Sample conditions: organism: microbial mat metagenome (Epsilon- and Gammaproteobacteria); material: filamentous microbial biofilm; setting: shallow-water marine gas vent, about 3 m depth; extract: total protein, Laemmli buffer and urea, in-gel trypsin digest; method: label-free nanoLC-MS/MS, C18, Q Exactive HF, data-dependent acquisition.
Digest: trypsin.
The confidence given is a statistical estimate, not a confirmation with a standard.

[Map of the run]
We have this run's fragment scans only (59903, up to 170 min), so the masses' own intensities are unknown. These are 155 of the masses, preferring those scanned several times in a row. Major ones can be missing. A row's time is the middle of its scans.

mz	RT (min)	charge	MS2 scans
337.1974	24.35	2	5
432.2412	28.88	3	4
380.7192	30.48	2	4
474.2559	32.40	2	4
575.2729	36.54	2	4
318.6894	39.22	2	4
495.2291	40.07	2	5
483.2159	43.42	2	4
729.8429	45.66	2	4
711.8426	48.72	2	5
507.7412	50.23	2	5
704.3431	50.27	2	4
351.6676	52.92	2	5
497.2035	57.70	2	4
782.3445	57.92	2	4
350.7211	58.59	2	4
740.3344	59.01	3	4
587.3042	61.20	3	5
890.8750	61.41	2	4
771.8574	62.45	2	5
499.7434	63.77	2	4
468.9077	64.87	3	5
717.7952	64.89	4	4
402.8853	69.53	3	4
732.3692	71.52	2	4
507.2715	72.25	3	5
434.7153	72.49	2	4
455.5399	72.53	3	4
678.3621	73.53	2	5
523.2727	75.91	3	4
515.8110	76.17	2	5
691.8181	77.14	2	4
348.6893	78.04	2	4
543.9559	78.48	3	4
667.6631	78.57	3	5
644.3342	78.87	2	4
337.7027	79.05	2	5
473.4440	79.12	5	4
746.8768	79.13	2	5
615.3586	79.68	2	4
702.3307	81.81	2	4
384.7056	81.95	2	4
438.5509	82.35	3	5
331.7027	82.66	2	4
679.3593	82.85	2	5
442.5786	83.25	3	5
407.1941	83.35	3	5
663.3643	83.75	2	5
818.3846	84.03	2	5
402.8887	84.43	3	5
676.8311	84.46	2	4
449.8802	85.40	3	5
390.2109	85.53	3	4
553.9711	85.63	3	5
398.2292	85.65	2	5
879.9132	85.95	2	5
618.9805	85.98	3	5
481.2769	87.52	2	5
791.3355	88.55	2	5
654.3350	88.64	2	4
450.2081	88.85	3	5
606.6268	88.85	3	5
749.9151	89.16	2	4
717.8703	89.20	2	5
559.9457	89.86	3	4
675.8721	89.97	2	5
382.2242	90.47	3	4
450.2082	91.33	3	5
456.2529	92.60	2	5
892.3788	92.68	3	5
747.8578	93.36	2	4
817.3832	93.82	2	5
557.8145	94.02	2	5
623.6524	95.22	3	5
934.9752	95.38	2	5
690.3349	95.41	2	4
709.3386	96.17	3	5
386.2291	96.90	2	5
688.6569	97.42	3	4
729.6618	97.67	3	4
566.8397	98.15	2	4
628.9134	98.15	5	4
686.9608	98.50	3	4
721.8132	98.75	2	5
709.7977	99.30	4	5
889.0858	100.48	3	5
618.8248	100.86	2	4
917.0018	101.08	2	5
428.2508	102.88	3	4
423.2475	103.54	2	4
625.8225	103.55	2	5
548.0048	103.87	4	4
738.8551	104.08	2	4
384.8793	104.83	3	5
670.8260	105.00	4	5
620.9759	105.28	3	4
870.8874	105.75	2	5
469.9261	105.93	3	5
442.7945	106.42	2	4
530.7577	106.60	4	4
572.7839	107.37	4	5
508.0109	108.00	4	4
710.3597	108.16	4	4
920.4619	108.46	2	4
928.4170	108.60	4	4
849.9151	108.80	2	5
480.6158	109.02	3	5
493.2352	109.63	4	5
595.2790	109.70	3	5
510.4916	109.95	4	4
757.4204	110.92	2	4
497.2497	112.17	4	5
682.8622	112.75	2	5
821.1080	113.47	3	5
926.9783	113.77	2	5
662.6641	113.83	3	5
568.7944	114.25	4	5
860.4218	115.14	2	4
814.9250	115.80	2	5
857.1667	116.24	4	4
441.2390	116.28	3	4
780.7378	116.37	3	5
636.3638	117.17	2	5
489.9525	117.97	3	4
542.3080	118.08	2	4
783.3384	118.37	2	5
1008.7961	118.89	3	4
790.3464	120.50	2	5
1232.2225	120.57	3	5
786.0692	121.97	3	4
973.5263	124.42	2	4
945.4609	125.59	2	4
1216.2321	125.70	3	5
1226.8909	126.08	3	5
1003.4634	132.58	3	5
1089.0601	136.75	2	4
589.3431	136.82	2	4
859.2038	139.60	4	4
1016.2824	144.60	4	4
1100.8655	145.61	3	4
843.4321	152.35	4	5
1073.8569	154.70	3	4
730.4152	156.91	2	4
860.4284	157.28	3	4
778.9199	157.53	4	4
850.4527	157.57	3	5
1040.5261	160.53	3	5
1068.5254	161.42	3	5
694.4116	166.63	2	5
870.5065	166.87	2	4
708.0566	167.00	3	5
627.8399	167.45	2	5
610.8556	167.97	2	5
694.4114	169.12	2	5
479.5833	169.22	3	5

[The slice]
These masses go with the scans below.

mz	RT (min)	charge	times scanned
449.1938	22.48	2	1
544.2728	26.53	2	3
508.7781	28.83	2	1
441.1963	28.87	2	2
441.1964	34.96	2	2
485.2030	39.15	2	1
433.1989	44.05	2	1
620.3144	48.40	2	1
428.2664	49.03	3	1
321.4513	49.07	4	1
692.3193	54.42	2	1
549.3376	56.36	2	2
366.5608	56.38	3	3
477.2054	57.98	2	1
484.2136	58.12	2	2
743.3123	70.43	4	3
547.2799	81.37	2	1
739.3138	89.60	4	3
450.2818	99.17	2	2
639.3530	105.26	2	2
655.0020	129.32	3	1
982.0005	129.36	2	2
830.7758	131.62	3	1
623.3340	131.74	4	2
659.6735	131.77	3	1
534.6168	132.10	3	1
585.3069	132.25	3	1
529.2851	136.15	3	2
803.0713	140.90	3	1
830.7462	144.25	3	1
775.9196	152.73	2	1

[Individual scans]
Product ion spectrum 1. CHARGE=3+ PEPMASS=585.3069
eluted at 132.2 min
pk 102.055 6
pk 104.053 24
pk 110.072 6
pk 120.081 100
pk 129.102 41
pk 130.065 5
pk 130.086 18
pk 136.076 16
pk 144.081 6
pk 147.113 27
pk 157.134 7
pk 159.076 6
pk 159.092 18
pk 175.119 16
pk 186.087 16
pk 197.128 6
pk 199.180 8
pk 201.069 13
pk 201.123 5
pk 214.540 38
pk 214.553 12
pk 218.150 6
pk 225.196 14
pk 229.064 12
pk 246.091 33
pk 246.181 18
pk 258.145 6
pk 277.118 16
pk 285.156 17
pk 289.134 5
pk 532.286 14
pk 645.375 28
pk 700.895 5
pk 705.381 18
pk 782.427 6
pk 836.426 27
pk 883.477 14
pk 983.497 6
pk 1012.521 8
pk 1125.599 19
Labelled peaks:
m/z 147.113: y1 +K
m/z 218.150: y2 +A
m/z 532.286: y5 +GWA
m/z 645.375: y6 +L
m/z 782.427: y7 +H
m/z 883.477: y8 +T
m/z 1012.521: y9 +E
m/z 1125.599: y10 +L
m/z 705.381: y13++ +GQV
m/z 246.091: b2 +MN
m/z 129.102: y1-H2O
m/z 130.086: y1-NH3
m/z 201.123: y2-NH3
m/z 229.064: b2-NH3
m/z 285.156: int. VGQ
m/z 102.055: imm E
m/z 104.053: imm M
m/z 110.072: imm H
m/z 159.092: imm W
Peptide matches:
1) MNVGQVLETHLGWAAK [99%]

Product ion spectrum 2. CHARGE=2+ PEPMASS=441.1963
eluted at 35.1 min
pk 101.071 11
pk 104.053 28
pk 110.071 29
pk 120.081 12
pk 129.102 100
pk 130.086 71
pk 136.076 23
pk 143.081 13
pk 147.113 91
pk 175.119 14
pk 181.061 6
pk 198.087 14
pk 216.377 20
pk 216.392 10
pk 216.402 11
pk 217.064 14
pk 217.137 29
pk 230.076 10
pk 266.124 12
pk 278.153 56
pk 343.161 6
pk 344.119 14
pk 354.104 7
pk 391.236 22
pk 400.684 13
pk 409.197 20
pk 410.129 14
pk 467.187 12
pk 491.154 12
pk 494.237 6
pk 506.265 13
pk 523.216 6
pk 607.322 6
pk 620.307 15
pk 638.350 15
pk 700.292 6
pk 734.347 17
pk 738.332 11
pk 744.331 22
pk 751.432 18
Labelled peaks:
m/z 147.113: y1 +K
m/z 278.153: y2 +M
m/z 391.236: y3 +L
m/z 506.265: y4 +D
m/z 620.307: y5 +N
m/z 734.347: y6 +N
m/z 491.154: b4
m/z 129.102: y1-H2O
m/z 130.086: y1-NH3
m/z 198.087: b2-CH4SO
m/z 409.197: parent-CH4SO++
m/z 343.161: int. NDL
m/z 344.119: int. NND
m/z 104.053: imm M
Peptide matches:
1) M[+15.9949]NNDLMK [99%]

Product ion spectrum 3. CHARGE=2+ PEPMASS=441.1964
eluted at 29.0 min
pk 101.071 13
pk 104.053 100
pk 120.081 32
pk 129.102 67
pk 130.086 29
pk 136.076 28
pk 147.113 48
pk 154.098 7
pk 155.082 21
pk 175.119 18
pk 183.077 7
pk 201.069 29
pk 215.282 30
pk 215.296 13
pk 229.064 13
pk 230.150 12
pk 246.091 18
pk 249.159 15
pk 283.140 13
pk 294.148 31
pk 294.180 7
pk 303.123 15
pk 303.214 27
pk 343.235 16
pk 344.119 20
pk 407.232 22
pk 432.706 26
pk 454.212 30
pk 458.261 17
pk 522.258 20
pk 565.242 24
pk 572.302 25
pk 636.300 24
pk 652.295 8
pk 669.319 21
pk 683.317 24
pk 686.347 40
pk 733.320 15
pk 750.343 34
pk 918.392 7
Labelled peaks:
m/z 147.113: y1 +K
m/z 294.148: y2 +M[+15.9949]
m/z 407.232: y3 +L
m/z 522.258: y4 +D
m/z 636.300: y5 +N
m/z 750.343: y6 +N
m/z 246.091: b2 +MN
m/z 129.102: y1-H2O
m/z 130.086: y1-NH3
m/z 230.150: y2-CH4SO
m/z 343.235: y3-CH4SO
m/z 458.261: y4-CH4SO
m/z 572.302: y5-CH4SO
m/z 686.347: y6-CH4SO
m/z 733.320: y6-NH3
m/z 229.064: b2-NH3
m/z 344.119: int. NND
m/z 104.053: imm M
Peptide matches:
1) MNNDLM[+15.9949]K [99%]

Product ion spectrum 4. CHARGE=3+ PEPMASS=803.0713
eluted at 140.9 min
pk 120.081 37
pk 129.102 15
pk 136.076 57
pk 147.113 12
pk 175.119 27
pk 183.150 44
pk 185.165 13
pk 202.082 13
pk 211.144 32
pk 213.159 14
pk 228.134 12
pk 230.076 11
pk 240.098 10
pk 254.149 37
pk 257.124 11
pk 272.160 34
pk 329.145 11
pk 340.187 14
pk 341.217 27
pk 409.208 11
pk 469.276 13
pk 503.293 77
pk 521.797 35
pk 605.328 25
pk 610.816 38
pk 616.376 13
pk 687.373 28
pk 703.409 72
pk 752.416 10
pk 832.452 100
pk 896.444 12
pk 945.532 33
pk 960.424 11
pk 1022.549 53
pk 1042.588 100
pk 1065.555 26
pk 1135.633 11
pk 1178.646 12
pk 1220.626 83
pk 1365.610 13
Labelled peaks:
m/z 175.119: y1 +R
m/z 503.293: y5
m/z 616.376: y6 +L
m/z 703.409: y7 +S
m/z 832.452: y8 +E
m/z 945.532: y9 +I
m/z 1042.588: y10 +P
m/z 521.797: y10++
m/z 202.082: b2 +SN
m/z 960.424: b9
m/z 1365.610: b12 +YLE
m/z 183.150: int. PI-CO
m/z 211.144: int. PI
m/z 230.076: int. ND
m/z 254.149: int. LSA-H2O
m/z 272.160: int. LSA
m/z 340.187: int. LEP
m/z 136.076: imm Y
Peptide matches:
1) SNDDSEIKAYLEPIESLGLSAR [90%]

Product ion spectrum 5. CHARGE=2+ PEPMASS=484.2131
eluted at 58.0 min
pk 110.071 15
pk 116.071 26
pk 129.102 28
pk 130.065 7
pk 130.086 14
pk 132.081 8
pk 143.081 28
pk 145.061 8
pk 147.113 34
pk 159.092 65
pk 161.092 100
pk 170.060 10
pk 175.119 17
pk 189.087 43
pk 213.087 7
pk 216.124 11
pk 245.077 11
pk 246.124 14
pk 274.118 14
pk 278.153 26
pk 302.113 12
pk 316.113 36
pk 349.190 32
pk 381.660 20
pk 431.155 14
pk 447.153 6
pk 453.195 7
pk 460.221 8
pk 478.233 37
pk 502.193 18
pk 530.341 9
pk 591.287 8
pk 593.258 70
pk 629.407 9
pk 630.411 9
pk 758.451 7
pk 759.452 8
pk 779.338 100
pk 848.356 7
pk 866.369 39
Labelled peaks: none
Peptide matches: no reliable match

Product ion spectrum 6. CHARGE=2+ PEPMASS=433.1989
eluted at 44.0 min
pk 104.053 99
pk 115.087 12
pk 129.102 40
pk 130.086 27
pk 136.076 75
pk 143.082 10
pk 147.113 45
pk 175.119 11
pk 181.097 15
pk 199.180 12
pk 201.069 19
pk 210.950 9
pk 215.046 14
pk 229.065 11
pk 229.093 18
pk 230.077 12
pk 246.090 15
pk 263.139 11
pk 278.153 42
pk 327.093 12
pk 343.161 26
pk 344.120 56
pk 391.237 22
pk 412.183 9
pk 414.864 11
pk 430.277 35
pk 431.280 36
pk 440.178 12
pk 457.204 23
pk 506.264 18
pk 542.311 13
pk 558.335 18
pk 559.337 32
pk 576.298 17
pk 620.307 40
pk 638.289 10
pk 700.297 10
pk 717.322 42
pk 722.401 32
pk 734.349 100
Against scan 2, the neutral mass is about 15.99 Da lighter. Shared peaks include that scan's y1, y2, y3, y4, y5 and y6.
Labelled peaks:
m/z 147.113: y1 +K
m/z 278.153: y2 +M
m/z 391.237: y3 +L
m/z 506.264: y4 +D
m/z 620.307: y5 +N
m/z 734.349: y6 +N
m/z 246.090: b2 +MN
m/z 129.102: y1-H2O
m/z 130.086: y1-NH3
m/z 717.322: y6-NH3
m/z 229.065: b2-NH3
m/z 229.093: int. NN
m/z 230.077: int. ND
m/z 343.161: int. NDL
m/z 344.120: int. NND
m/z 457.204: int. NNDL
m/z 104.053: imm M
Peptide matches:
1) MNNDLMK [99%]

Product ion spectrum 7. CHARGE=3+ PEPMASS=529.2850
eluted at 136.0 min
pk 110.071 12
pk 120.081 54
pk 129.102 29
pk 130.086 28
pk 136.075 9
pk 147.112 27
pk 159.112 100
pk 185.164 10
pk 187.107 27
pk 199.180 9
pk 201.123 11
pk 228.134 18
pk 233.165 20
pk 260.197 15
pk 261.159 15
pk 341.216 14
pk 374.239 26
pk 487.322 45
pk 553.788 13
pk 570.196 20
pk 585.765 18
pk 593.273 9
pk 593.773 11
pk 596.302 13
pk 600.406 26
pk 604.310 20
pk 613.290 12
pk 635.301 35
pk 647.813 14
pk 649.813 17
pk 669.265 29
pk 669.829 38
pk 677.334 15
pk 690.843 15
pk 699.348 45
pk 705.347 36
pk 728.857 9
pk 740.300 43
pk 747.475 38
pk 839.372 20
Labelled peaks:
m/z 147.112: y1 +K
m/z 260.197: y2 +L
m/z 374.239: y3 +N
m/z 487.322: y4 +I
m/z 600.406: y5 +I
m/z 747.475: y6 +F
m/z 570.196: b5
m/z 669.265: b6 +V
m/z 740.300: b7 +A
m/z 839.372: b8 +V
m/z 129.102: y1-H2O
m/z 130.086: y1-NH3
m/z 341.216: int. IIN
m/z 110.071: imm H
m/z 120.081: imm F
Peptide matches:
1) GMHEDVAVFIINLK [99%]

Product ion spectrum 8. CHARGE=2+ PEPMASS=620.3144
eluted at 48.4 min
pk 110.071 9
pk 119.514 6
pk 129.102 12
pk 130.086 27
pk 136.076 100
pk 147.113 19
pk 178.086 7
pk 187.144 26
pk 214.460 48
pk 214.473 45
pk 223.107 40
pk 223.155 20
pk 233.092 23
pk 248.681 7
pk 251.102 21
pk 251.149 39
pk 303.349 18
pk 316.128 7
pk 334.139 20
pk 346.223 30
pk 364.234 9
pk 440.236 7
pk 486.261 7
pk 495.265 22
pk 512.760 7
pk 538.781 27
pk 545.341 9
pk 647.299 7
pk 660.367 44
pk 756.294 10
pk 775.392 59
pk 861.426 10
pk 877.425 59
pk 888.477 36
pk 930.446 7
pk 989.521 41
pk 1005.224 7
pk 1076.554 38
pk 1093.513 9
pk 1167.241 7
Labelled peaks:
m/z 147.113: y1 +K
m/z 545.341: y4 +RLE
m/z 660.367: y5 +D
m/z 775.392: y6 +D
m/z 888.477: y7 +I
m/z 989.521: y8 +T
m/z 495.265: y8++
m/z 1076.554: y9 +S
m/z 538.781: y9++
m/z 251.102: b2 +YS
m/z 1093.513: b9
m/z 129.102: y1-H2O
m/z 130.086: y1-NH3
m/z 486.261: y8-H2O++
m/z 233.092: b2-H2O
m/z 334.139: b3-H2O
m/z 223.107: a2
m/z 136.076: imm Y
Peptide matches:
1) YSTIDDRLEK [99%]

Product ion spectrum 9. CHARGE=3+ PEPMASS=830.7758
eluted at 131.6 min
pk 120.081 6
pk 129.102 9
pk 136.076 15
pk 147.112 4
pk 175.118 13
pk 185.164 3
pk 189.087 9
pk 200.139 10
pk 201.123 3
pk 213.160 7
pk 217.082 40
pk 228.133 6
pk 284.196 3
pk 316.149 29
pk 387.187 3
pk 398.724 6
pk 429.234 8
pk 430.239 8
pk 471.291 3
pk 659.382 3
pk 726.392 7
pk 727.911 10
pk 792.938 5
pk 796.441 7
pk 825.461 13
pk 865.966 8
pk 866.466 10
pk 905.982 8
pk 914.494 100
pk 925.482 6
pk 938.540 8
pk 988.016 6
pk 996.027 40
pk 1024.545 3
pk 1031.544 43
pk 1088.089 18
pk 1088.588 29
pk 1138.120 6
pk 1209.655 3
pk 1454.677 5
Labelled peaks:
m/z 175.118: y1 +R
m/z 727.911: y13++
m/z 865.966: y15++ +FE
m/z 914.494: y16++ +P
m/z 996.027: y17++ +Y
m/z 1031.544: y18++ +A
m/z 1088.089: y19++ +I
m/z 217.082: b2 +SE
m/z 316.149: b3 +V
m/z 429.234: b4 +I
m/z 905.982: y16-NH3++
m/z 189.087: a2
m/z 185.164: int. VI-CO
m/z 213.160: int. VI
m/z 284.196: int. VIA
m/z 120.081: imm F
m/z 136.076: imm Y
m/z 866.466: y15++ isotope
m/z 1088.588: y19++ isotope
Peptide matches:
1) SEVIAYPFESGYAITLAHPLRR [90%]

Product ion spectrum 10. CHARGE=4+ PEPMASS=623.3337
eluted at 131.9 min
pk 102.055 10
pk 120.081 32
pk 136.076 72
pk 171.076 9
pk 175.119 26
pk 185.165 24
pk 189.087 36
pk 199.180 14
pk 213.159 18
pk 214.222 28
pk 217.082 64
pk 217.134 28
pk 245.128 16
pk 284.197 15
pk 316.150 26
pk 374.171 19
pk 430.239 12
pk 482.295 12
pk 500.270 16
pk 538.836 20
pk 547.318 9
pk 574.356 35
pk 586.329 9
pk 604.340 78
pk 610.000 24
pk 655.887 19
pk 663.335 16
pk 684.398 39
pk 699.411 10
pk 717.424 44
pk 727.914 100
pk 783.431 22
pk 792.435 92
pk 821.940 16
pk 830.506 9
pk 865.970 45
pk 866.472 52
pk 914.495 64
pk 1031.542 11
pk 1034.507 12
Same neutral mass as scan 9, in a different charge state and at about the same time. The peaks in common include that scan's b2, b3, y1, y13++, y15++, y16++ and y18++.
Labelled peaks:
m/z 175.119: y1 +R
m/z 482.295: y8++
m/z 538.836: y9++ +I
m/z 574.356: y10++ +A
m/z 655.887: y11++ +Y
m/z 684.398: y12++ +G
m/z 727.914: y13++ +S
m/z 792.435: y14++ +E
m/z 865.970: y15++ +F
m/z 914.495: y16++ +P
m/z 610.000: y16+++
m/z 1031.542: y18++ +AY
m/z 217.082: b2 +SE
m/z 316.150: b3 +V
m/z 500.270: b5 +IA
m/z 663.335: b6 +Y
m/z 783.431: y14-H2O++
m/z 189.087: a2
m/z 185.165: int. VI-CO
m/z 213.159: int. VI
m/z 217.134: int. PF-CO
m/z 245.128: int. PF
m/z 284.197: int. VIA
m/z 374.171: int. PFE
m/z 102.055: imm E
m/z 120.081: imm F
m/z 136.076: imm Y
m/z 866.472: y15++ isotope
Peptide matches:
1) SEVIAYPFESGYAITLAHPLRR [99%]

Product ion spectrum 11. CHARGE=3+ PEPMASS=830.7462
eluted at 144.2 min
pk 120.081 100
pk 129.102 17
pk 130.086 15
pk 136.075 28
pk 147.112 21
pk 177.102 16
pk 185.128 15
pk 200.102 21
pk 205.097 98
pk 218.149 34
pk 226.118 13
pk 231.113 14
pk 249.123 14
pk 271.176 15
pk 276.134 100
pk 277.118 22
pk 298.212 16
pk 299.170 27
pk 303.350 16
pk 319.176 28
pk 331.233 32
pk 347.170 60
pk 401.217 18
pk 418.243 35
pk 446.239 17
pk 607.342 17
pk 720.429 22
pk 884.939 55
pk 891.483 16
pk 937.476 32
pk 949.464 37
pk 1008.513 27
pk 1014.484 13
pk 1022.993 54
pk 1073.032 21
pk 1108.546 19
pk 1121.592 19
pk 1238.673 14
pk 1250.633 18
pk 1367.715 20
Labelled peaks:
m/z 147.112: y1 +K
m/z 218.149: y2 +A
m/z 331.233: y3 +L
m/z 607.342: y5 +FT[+27.9949]
m/z 720.429: y6 +L
m/z 1238.673: y10
m/z 1367.715: y11 +E
m/z 884.939: y15++
m/z 949.464: y16++ +E
m/z 1022.993: y17++ +F
m/z 205.097: b2 +FG
m/z 276.134: b3 +A
m/z 347.170: b4 +A
m/z 446.239: b5 +V
m/z 129.102: y1-H2O
m/z 130.086: y1-NH3
m/z 1014.484: y17-NH3++
m/z 177.102: a2
m/z 319.176: a4
m/z 418.243: a5
m/z 185.128: int. LA
m/z 200.102: int. GAA
m/z 249.123: int. FE-CO
m/z 277.118: int. FE
m/z 299.170: int. GAAV
m/z 120.081: imm F
Peptide matches:
1) FGAAVFEGTNEEEFNKLFT[+27.9949]LAK [85%]

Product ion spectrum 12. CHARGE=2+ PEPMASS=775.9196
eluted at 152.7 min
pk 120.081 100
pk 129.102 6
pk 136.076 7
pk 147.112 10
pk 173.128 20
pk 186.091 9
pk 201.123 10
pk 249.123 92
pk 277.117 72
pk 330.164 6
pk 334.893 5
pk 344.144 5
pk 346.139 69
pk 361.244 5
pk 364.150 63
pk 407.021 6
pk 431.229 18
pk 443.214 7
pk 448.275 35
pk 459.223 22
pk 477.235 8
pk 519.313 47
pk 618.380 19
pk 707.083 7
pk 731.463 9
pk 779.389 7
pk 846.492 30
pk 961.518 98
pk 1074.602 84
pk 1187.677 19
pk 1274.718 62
Labelled peaks:
m/z 147.112: y1 +K
m/z 361.244: y3 +TI
m/z 448.275: y4 +S
m/z 519.313: y5 +A
m/z 618.380: y6 +V
m/z 731.463: y7 +L
m/z 846.492: y8 +D
m/z 961.518: y9 +D
m/z 1074.602: y10 +I
m/z 1187.677: y11 +L
m/z 1274.718: y12 +S
m/z 277.117: b2 +FE
m/z 364.150: b3 +S
m/z 477.235: b4 +L
m/z 129.102: y1-H2O
m/z 346.139: b3-H2O
m/z 459.223: b4-H2O
m/z 249.123: a2
m/z 173.128: int. SL-CO
m/z 201.123: int. SL
m/z 330.164: int. ESL
m/z 344.144: int. IDD
m/z 443.214: int. DDLV
m/z 120.081: imm F
Peptide matches:
1) FESLIDDLVASTIK [99%]

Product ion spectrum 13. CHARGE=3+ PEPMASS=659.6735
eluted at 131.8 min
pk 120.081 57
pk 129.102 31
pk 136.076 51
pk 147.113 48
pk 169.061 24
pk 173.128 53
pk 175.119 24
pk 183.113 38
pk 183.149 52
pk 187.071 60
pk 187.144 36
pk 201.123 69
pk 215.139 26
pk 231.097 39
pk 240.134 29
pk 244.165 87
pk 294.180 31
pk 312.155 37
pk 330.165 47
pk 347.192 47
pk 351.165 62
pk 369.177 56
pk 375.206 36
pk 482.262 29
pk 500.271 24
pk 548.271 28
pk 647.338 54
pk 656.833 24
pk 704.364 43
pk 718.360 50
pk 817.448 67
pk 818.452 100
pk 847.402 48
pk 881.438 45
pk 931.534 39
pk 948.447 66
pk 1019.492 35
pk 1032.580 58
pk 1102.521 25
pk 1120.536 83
Labelled peaks: none
Peptide matches: unknown

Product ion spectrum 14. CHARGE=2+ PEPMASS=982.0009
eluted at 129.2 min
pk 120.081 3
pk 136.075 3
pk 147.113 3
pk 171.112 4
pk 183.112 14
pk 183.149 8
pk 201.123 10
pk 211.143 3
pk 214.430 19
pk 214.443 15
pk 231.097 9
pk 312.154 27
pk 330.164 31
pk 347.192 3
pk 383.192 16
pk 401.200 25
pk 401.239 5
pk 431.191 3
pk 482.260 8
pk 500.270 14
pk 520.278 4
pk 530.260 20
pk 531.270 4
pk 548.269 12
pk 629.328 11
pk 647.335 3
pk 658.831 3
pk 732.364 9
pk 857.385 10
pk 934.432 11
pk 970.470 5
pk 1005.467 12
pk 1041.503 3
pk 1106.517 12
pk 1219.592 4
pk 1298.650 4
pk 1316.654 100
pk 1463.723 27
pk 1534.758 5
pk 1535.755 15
Labelled peaks:
m/z 147.113: y1 +K
m/z 347.192: y3 +AE
m/z 934.432: y8
m/z 1005.467: y9 +A
m/z 1106.517: y10 +T
m/z 1219.592: y11 +I
m/z 1316.654: y12 +P
m/z 658.831: y12++
m/z 1463.723: y13 +F
m/z 732.364: y13++
m/z 1534.758: y14 +A
m/z 201.123: b2 +VT
m/z 330.164: b3 +E
m/z 500.270: b5 +VA
m/z 647.335: b6 +F
m/z 1298.650: y12-H2O
m/z 183.112: b2-H2O
m/z 312.154: b3-H2O
m/z 482.260: b5-H2O
m/z 629.328: b6-H2O
m/z 171.112: int. VA
m/z 183.149: int. PI-CO
m/z 211.143: int. PI
m/z 231.097: int. TE
m/z 401.200: int. TEVA
m/z 120.081: imm F
Peptide matches:
1) VTEVAFPITATEDEIAEK [99%]

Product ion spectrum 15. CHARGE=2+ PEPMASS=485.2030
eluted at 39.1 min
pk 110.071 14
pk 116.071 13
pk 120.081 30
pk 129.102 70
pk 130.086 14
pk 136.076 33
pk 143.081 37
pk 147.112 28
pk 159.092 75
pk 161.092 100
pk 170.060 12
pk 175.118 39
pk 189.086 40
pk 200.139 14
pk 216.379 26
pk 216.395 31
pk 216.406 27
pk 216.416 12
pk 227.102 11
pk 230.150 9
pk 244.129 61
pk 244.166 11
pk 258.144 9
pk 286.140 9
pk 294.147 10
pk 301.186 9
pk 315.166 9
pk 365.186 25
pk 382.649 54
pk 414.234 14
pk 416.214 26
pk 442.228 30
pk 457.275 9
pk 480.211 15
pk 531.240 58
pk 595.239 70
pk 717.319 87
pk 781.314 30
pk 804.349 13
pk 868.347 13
Labelled peaks:
m/z 147.112: y1 +K
m/z 294.147: y2 +M[+15.9949]
m/z 365.186: y3 +A
m/z 480.211: y4 +D
m/z 595.239: y5 +D
m/z 781.314: y6 +W
m/z 868.347: y7 +S
m/z 189.086: b2 +TS
m/z 129.102: y1-H2O
m/z 130.086: y1-NH3
m/z 230.150: y2-CH4SO
m/z 301.186: y3-CH4SO
m/z 416.214: y4-CH4SO
m/z 531.240: y5-CH4SO
m/z 717.319: y6-CH4SO
m/z 382.649: y6-NH3++
m/z 804.349: y7-CH4SO
m/z 161.092: a2
m/z 159.092: imm W
Peptide matches:
1) TSWDDAM[+15.9949]K [99%]

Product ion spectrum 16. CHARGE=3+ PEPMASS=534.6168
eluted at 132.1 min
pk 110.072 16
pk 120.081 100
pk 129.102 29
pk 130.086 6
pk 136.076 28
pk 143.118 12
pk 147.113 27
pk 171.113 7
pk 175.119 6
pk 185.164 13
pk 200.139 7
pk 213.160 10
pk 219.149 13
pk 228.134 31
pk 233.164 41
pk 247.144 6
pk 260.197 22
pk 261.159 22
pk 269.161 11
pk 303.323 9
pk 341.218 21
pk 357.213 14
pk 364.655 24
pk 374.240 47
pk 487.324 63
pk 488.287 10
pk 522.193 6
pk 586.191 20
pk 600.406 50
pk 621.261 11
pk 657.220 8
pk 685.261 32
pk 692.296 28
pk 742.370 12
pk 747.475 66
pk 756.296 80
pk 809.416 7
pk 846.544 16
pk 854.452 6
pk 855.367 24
Relative to scan 7, the neutral mass is about 16.00 Da heavier. Recurring here: that scan's y1, y2, y3, y4, y5 and y6. Moved by the same mass: that scan's b5 to 586.191, b6 to 685.261, b7 to 756.296, b8 to 855.367.
Labelled peaks:
m/z 147.113: y1 +K
m/z 260.197: y2 +L
m/z 374.240: y3 +N
m/z 487.324: y4 +I
m/z 600.406: y5 +I
m/z 747.475: y6 +F
m/z 846.544: y7 +V
m/z 586.191: b5
m/z 685.261: b6 +V
m/z 756.296: b7 +A
m/z 855.367: b8 +V
m/z 129.102: y1-H2O
m/z 130.086: y1-NH3
m/z 357.213: y3-NH3
m/z 522.193: b5-CH4SO
m/z 621.261: b6-CH4SO
m/z 692.296: b7-CH4SO
m/z 143.118: int. VA-CO
m/z 171.113: int. VA
m/z 200.139: int. IN-CO
m/z 219.149: int. VF-CO
m/z 228.134: int. IN
m/z 233.164: int. FI-CO
m/z 247.144: int. VF
m/z 261.159: int. FI
m/z 341.218: int. IIN
m/z 488.287: int. FIIN
m/z 110.072: imm H
m/z 120.081: imm F
Peptide matches:
1) GM[+15.9949]HEDVAVFIINLK [99%]

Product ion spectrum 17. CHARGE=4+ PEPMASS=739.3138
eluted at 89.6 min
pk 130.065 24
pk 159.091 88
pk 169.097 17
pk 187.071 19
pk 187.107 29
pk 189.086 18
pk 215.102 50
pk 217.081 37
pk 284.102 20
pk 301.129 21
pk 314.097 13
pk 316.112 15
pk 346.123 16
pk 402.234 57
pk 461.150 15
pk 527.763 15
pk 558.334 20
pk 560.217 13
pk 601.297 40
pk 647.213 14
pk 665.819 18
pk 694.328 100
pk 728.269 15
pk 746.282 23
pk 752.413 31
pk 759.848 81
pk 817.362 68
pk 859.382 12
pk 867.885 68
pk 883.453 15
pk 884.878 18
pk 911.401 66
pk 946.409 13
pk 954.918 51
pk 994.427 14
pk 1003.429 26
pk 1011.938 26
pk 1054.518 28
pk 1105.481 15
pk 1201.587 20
Labelled peaks: none
Peptide matches: no confident match

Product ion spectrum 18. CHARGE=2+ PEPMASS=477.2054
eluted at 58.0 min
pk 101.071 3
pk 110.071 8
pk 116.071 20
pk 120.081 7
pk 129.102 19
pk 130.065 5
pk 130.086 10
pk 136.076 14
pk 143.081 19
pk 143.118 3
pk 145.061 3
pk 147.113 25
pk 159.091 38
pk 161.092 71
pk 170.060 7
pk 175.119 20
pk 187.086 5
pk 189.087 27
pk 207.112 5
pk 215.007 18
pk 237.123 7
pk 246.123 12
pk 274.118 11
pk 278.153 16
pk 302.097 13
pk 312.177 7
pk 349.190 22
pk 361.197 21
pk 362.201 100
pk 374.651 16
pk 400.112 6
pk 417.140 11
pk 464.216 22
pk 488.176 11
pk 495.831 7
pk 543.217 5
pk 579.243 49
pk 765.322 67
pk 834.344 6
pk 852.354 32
Compared with scan 15, the neutral mass is about 16.00 Da lighter. Shared peaks include scan 15's b2 and y1. Shifted by that mass: scan 15's y2 to 278.153, y3 to 349.190, y4 to 464.216, y5 to 579.243, y6 to 765.322.
Labelled peaks:
m/z 147.113: y1 +K
m/z 278.153: y2 +M
m/z 349.190: y3 +A
m/z 464.216: y4 +D
m/z 579.243: y5 +D
m/z 765.322: y6 +W
m/z 852.354: y7 +S
m/z 189.087: b2 +TS
m/z 129.102: y1-H2O
m/z 130.086: y1-NH3
m/z 374.651: y6-NH3++
m/z 834.344: y7-H2O
m/z 161.092: a2
m/z 246.123: int. SW-CO
m/z 274.118: int. SW
m/z 302.097: int. DDA
m/z 417.140: int. WDD
m/z 488.176: int. WDDA
m/z 159.091: imm W
Peptide matches:
1) TSWDDAMK [99%]

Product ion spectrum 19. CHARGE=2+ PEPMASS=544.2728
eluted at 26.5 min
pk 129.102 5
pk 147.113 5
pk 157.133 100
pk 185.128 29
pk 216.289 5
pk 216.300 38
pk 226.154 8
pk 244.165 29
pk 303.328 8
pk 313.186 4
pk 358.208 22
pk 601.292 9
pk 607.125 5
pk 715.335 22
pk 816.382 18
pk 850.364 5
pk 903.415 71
Labelled peaks:
m/z 147.113: y1 +K
m/z 244.165: y2 +P
m/z 358.208: y3 +N
m/z 715.335: y6 +NNE
m/z 816.382: y7 +T
m/z 903.415: y8 +S
m/z 185.128: b2 +AL
m/z 601.292: b6
m/z 129.102: y1-H2O
m/z 226.154: y2-H2O
m/z 157.133: a2
Peptide matches:
1) ALSTNNENPK [99%]

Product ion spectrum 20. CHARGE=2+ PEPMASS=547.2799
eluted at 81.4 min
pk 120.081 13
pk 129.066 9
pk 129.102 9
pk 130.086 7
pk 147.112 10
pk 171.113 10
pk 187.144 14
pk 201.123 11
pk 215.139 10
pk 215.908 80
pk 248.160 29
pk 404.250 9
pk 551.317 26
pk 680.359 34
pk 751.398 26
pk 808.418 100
Labelled peaks:
m/z 147.112: y1 +K
m/z 248.160: y2 +T
m/z 404.250: y4 +GV
m/z 551.317: y5 +F
m/z 680.359: y6 +E
m/z 751.398: y7 +A
m/z 808.418: y8 +G
m/z 129.102: y1-H2O
m/z 130.086: y1-NH3
m/z 129.066: int. GA
m/z 171.113: int. LG
m/z 201.123: int. VT
m/z 120.081: imm F
Peptide matches:
1) GDLGAEFGVTK [99%]

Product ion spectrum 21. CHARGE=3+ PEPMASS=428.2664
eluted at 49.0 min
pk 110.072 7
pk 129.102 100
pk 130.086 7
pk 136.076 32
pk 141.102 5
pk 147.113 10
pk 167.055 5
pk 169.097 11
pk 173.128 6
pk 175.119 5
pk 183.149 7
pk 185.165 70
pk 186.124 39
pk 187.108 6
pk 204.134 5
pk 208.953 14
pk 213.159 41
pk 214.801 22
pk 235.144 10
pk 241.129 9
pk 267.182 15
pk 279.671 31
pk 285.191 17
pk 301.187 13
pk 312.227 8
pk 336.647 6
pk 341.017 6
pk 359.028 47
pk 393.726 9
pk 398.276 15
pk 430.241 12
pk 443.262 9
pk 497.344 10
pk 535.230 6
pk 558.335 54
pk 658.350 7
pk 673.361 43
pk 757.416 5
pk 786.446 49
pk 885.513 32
Labelled peaks:
m/z 147.113: y1 +K
m/z 204.134: y2 +G
m/z 301.187: y3 +P
m/z 558.335: y5 +TR
m/z 279.671: y5++
m/z 673.361: y6 +D
m/z 786.446: y7 +L
m/z 393.726: y7++
m/z 885.513: y8 +V
m/z 443.262: y8++
m/z 186.124: b2 +GK
m/z 285.191: b3 +V
m/z 398.276: b4 +I
m/z 497.344: b5 +V
m/z 129.102: y1-H2O
m/z 130.086: y1-NH3
m/z 187.108: y2-NH3
m/z 169.097: b2-NH3
m/z 267.182: b3-H2O
m/z 185.165: int. VI-CO
m/z 213.159: int. VI
m/z 312.227: int. VIV
Peptide matches:
1) GKVIVLDTRPGK [99%]

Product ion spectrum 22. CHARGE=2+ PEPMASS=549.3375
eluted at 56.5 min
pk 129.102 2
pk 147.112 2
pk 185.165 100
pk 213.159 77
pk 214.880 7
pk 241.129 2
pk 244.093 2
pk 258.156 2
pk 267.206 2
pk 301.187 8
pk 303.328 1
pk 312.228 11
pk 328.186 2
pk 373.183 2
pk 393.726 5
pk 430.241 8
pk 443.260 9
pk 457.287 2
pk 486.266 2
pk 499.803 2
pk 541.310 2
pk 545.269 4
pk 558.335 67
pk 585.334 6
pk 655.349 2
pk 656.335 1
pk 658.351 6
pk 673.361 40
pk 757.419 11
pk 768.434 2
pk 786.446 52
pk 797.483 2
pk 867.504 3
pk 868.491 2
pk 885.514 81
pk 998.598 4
Relative to scan 21, the neutral mass is about 185.12 Da lighter. Recurring here: that scan's y1, y3, y5, y6, y7, y7++, y8 and y8++. Moved by the same mass: that scan's b4 to 213.159 (b2 here), b5 to 312.228 (b3 here).
Labelled peaks:
m/z 147.112: y1 +K
m/z 301.187: y3 +PG
m/z 457.287: y4 +R
m/z 558.335: y5 +T
m/z 673.361: y6 +D
m/z 786.446: y7 +L
m/z 393.726: y7++
m/z 885.514: y8 +V
m/z 443.260: y8++
m/z 998.598: y9 +I
m/z 499.803: y9++
m/z 213.159: b2 +VI
m/z 312.228: b3 +V
m/z 797.483: b7
m/z 129.102: y1-H2O
m/z 541.310: y5-NH3
m/z 655.349: y6-H2O
m/z 656.335: y6-NH3
m/z 768.434: y7-H2O
m/z 867.504: y8-H2O
m/z 868.491: y8-NH3
m/z 185.165: a2
m/z 258.156: int. TR
m/z 328.186: int. VLD
m/z 373.183: int. DTR
m/z 486.266: int. LDTR
Peptide matches:
1) VIVLDTRPGK [99%]

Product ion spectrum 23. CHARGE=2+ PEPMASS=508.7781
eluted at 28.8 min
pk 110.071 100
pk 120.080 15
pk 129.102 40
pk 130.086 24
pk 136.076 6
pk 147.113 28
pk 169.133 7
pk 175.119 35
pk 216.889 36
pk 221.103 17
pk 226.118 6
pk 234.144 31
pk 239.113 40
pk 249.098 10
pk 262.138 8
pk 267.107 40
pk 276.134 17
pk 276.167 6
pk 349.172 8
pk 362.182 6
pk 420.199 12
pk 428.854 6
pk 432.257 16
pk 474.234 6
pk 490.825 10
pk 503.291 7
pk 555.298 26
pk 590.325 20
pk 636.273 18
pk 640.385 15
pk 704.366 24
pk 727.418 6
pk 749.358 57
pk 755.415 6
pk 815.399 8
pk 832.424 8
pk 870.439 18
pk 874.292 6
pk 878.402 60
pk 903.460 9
Labelled peaks:
m/z 175.119: y1 +R
m/z 276.167: y2 +T
m/z 432.257: y4 +GV
m/z 503.291: y5 +A
m/z 590.325: y6 +S
m/z 704.366: y7 +N
m/z 832.424: y8 +Q
m/z 903.460: y9 +A
m/z 815.399: y8-NH3
Peptide matches:
1) IAQNSAGVTR [99%]

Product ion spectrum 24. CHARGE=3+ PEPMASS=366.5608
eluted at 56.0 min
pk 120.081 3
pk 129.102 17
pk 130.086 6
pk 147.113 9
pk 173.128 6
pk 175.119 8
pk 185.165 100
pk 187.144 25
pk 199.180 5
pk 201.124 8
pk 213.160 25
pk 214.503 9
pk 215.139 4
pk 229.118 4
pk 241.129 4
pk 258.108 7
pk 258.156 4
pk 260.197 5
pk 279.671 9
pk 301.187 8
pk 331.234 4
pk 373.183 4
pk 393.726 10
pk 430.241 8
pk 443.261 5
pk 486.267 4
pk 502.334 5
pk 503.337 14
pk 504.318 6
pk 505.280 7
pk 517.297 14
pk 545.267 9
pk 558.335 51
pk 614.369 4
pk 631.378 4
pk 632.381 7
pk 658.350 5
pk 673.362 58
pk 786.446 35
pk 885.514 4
The same neutral mass as scan 22, at another charge and at about the same time. Shared peaks include scan 22's y1, y3, y5, y6, y7, y7++, y8 and y8++.
Labelled peaks:
m/z 147.113: y1 +K
m/z 301.187: y3 +PG
m/z 558.335: y5 +TR
m/z 279.671: y5++
m/z 673.362: y6 +D
m/z 786.446: y7 +L
m/z 393.726: y7++
m/z 885.514: y8 +V
m/z 443.261: y8++
m/z 213.160: b2 +VI
m/z 129.102: y1-H2O
m/z 130.086: y1-NH3
m/z 185.165: a2
m/z 201.124: int. LD-CO
m/z 229.118: int. LD
m/z 258.156: int. TR
m/z 373.183: int. DTR
m/z 486.267: int. LDTR
Peptide matches:
1) VIVLDTRPGK [99%]

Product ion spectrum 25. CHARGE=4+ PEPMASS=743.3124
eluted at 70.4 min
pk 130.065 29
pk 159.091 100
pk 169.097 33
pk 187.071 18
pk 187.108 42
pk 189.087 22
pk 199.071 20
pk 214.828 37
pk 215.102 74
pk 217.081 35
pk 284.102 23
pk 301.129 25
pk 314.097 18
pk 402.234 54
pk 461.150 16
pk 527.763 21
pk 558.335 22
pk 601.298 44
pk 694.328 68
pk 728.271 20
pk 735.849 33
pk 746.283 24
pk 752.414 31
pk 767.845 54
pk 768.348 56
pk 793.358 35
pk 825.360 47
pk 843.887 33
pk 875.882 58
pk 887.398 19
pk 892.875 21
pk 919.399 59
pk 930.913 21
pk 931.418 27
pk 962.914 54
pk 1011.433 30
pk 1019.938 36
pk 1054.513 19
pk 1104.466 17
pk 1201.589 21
Labelled peaks: none
Peptide matches: no confident match

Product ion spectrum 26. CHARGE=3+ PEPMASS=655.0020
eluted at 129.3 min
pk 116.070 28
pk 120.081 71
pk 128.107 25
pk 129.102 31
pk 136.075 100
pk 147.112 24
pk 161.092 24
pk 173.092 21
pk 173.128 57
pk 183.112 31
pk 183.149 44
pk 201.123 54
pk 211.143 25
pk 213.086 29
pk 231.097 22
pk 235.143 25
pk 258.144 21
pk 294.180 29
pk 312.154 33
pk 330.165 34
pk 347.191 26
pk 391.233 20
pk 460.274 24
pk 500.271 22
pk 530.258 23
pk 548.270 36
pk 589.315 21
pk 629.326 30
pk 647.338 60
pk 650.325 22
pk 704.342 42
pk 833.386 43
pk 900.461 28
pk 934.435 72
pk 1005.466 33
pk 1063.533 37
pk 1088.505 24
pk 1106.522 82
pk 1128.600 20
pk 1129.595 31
The same neutral mass as scan 14, at another charge and at about the same time. Shared peaks include scan 14's b3, b5, b6, y1, y3, y8, y9 and y10.
Labelled peaks:
m/z 147.112: y1 +K
m/z 347.191: y3 +AE
m/z 460.274: y4 +I
m/z 589.315: y5 +E
m/z 704.342: y6 +D
m/z 833.386: y7 +E
m/z 934.435: y8 +T
m/z 1005.466: y9 +A
m/z 1106.522: y10 +T
m/z 201.123: b2 +VT
m/z 330.165: b3 +E
m/z 500.271: b5 +VA
m/z 647.338: b6 +F
m/z 129.102: y1-H2O
m/z 258.144: y2-H2O
m/z 1088.505: y10-H2O
m/z 650.325: y12-NH3++
m/z 183.112: b2-H2O
m/z 312.154: b3-H2O
m/z 629.326: b6-H2O
m/z 173.128: a2
m/z 173.092: int. TA
m/z 183.149: int. PI-CO
m/z 211.143: int. PI
m/z 213.086: int. TE-H2O
m/z 231.097: int. TE
m/z 120.081: imm F
Peptide matches:
1) VTEVAFPITATEDEIAEK [99%]

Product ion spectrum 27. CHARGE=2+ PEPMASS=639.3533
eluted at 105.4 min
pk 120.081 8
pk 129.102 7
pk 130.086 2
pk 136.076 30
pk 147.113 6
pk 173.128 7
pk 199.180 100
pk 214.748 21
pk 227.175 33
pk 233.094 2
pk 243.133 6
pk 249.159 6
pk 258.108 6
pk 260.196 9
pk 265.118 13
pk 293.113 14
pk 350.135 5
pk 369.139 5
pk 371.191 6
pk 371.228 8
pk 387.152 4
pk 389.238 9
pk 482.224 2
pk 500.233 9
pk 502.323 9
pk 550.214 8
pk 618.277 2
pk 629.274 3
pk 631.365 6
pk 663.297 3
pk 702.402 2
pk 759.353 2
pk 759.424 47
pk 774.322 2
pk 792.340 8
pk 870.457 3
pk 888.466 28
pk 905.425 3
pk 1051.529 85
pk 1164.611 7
Labelled peaks:
m/z 147.113: y1 +K
m/z 260.196: y2 +L
m/z 389.238: y3 +E
m/z 502.323: y4 +I
m/z 631.365: y5 +E
m/z 702.402: y6 +A
m/z 759.424: y7 +G
m/z 888.466: y8 +E
m/z 1051.529: y9 +Y
m/z 1164.611: y10 +I
m/z 227.175: b2 +II
m/z 129.102: y1-H2O
m/z 130.086: y1-NH3
m/z 371.228: y3-H2O
m/z 870.457: y8-H2O
m/z 199.180: a2
m/z 243.133: int. EI
m/z 258.108: int. EGA
m/z 265.118: int. YE-CO
m/z 293.113: int. YE
m/z 350.135: int. YEG
m/z 371.191: int. GAEI
m/z 387.152: int. EGAE
m/z 136.076: imm Y
Peptide matches:
1) IIYEGAEIELK [99%]

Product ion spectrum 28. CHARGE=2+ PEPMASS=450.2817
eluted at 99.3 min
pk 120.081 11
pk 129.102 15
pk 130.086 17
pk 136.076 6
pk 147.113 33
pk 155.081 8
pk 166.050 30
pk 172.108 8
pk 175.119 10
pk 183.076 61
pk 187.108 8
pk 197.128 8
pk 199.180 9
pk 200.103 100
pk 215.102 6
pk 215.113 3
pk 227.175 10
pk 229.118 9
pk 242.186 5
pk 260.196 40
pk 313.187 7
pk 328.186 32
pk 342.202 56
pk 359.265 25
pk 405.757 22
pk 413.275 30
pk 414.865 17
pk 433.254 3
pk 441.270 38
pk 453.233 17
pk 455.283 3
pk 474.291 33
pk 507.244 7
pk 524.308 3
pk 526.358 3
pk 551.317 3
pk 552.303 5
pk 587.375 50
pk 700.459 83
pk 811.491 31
Labelled peaks:
m/z 147.113: y1 +K
m/z 260.196: y2 +I
m/z 359.265: y3 +V
m/z 474.291: y4 +D
m/z 587.375: y5 +L
m/z 700.459: y6 +I
m/z 200.103: b2 +AQ
m/z 313.187: b3 +I
m/z 129.102: y1-H2O
m/z 130.086: y1-NH3
m/z 242.186: y2-H2O
m/z 811.491: y7-NH3
m/z 405.757: y7-H2O++
m/z 183.076: b2-NH3
m/z 172.108: a2
m/z 187.108: int. DV-CO
m/z 199.180: int. IL-CO
m/z 215.102: int. DV
m/z 227.175: int. IL
m/z 229.118: int. LD
m/z 328.186: int. LDV
m/z 342.202: int. ILD
m/z 441.270: int. ILDV
Peptide matches:
1) AQILDVIK [95%]

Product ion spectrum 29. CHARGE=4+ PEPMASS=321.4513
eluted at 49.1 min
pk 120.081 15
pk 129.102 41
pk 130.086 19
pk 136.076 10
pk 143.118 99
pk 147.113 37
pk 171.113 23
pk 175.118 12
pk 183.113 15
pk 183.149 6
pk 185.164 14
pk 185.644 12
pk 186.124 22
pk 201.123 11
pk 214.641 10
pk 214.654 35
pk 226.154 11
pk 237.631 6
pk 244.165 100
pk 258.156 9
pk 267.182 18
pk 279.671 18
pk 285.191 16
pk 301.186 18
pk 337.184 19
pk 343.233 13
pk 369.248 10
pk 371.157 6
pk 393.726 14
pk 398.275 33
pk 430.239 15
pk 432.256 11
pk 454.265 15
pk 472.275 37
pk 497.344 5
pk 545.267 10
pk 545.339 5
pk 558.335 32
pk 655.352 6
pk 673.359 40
Same neutral mass as scan 21, at another charge and at about the same time. The peaks in common include that scan's b4, b5, y1, y3, y5, y5++, y6 and y7++.
Labelled peaks:
m/z 147.113: y1 +K
m/z 301.186: y3 +PG
m/z 558.335: y5 +TR
m/z 279.671: y5++
m/z 673.359: y6 +D
m/z 337.184: y6++
m/z 393.726: y7++ +L
m/z 186.124: b2 +GK
m/z 285.191: b3 +V
m/z 398.275: b4 +I
m/z 497.344: b5 +V
m/z 129.102: y1-H2O
m/z 130.086: y1-NH3
m/z 655.352: y6-H2O
m/z 267.182: b3-H2O
Peptide matches:
1) GKVIVLDTRPGK [98%]

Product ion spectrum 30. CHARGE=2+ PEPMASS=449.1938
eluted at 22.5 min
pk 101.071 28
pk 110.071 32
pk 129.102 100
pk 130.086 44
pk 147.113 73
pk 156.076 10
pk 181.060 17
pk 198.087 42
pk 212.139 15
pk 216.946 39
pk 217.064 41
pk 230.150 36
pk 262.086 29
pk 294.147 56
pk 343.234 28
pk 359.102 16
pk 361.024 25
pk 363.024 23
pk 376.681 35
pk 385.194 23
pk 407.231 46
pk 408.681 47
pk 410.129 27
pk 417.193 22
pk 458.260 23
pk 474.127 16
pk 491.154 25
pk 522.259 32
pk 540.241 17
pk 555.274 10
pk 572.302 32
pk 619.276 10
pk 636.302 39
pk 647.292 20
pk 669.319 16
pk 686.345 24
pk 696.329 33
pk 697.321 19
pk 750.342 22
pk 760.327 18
Relative to scan 3, this peptide measures about 15.99 Da heavier. The peaks in common include scan 3's y1, y2, y3, y4, y5 and y6. Moved by the same mass: scan 3's b2 to 262.086.
Labelled peaks:
m/z 147.113: y1 +K
m/z 294.147: y2 +M[+15.9949]
m/z 407.231: y3 +L
m/z 522.259: y4 +D
m/z 636.302: y5 +N
m/z 750.342: y6 +N
m/z 262.086: b2 +M[+15.9949]N
m/z 491.154: b4 +ND
m/z 129.102: y1-H2O
m/z 130.086: y1-NH3
m/z 230.150: y2-CH4SO
m/z 343.234: y3-CH4SO
m/z 458.260: y4-CH4SO
m/z 572.302: y5-CH4SO
m/z 619.276: y5-NH3
m/z 686.345: y6-CH4SO
m/z 198.087: b2-CH4SO
m/z 359.102: b3-NH3
m/z 474.127: b4-NH3
m/z 540.241: b5-CH4SO
m/z 417.193: parent-CH4SO++
Peptide matches:
1) M[+15.9949]NNDLM[+15.9949]K [99%]

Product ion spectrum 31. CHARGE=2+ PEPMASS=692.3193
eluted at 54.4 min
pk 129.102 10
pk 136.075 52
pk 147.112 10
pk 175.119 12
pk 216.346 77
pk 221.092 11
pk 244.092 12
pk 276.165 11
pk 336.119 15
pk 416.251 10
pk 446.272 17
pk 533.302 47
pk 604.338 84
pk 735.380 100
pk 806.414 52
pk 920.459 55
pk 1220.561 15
Labelled peaks:
m/z 175.119: y1 +R
m/z 276.165: y2 +T
m/z 446.272: y4 +GI
m/z 533.302: y5 +S
m/z 604.338: y6 +A
m/z 735.380: y7 +M
m/z 806.414: y8 +A
m/z 920.459: y9 +N
m/z 1220.561: y12 +GDQ
m/z 221.092: b2 +YG
m/z 336.119: b3 +D
m/z 244.092: int. DQ
m/z 136.075: imm Y
Peptide matches:
1) YGDQNAMASGITR [85%]
2) YGDQNAMASGLTR [10%]

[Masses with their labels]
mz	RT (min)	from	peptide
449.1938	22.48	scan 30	M[+15.9949]NNDLM[+15.9949]K
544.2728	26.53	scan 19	ALSTNNENPK
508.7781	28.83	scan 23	IAQNSAGVTR
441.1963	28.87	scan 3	MNNDLM[+15.9949]K
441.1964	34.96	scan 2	M[+15.9949]NNDLMK
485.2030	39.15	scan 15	TSWDDAM[+15.9949]K
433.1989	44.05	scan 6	MNNDLMK
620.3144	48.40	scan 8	YSTIDDRLEK
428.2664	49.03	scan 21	GKVIVLDTRPGK
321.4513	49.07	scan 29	GKVIVLDTRPGK
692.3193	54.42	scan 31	YGDQNAMASGITR
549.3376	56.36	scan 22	VIVLDTRPGK
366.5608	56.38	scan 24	VIVLDTRPGK
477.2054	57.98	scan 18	TSWDDAMK
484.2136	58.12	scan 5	unassigned
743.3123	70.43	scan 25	unassigned
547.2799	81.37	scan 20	GDLGAEFGVTK
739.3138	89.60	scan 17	unassigned
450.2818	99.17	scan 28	AQILDVIK
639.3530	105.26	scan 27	IIYEGAEIELK
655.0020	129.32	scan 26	VTEVAFPITATEDEIAEK
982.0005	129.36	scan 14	VTEVAFPITATEDEIAEK
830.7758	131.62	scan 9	SEVIAYPFESGYAITLAHPLRR
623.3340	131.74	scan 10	SEVIAYPFESGYAITLAHPLRR
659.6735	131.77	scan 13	unassigned
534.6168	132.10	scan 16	GM[+15.9949]HEDVAVFIINLK
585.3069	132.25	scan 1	MNVGQVLETHLGWAAK
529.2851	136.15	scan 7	GMHEDVAVFIINLK
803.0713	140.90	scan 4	SNDDSEIKAYLEPIESLGLSAR
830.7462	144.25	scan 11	FGAAVFEGTNEEEFNKLFT[+27.9949]LAK
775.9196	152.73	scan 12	FESLIDDLVASTIK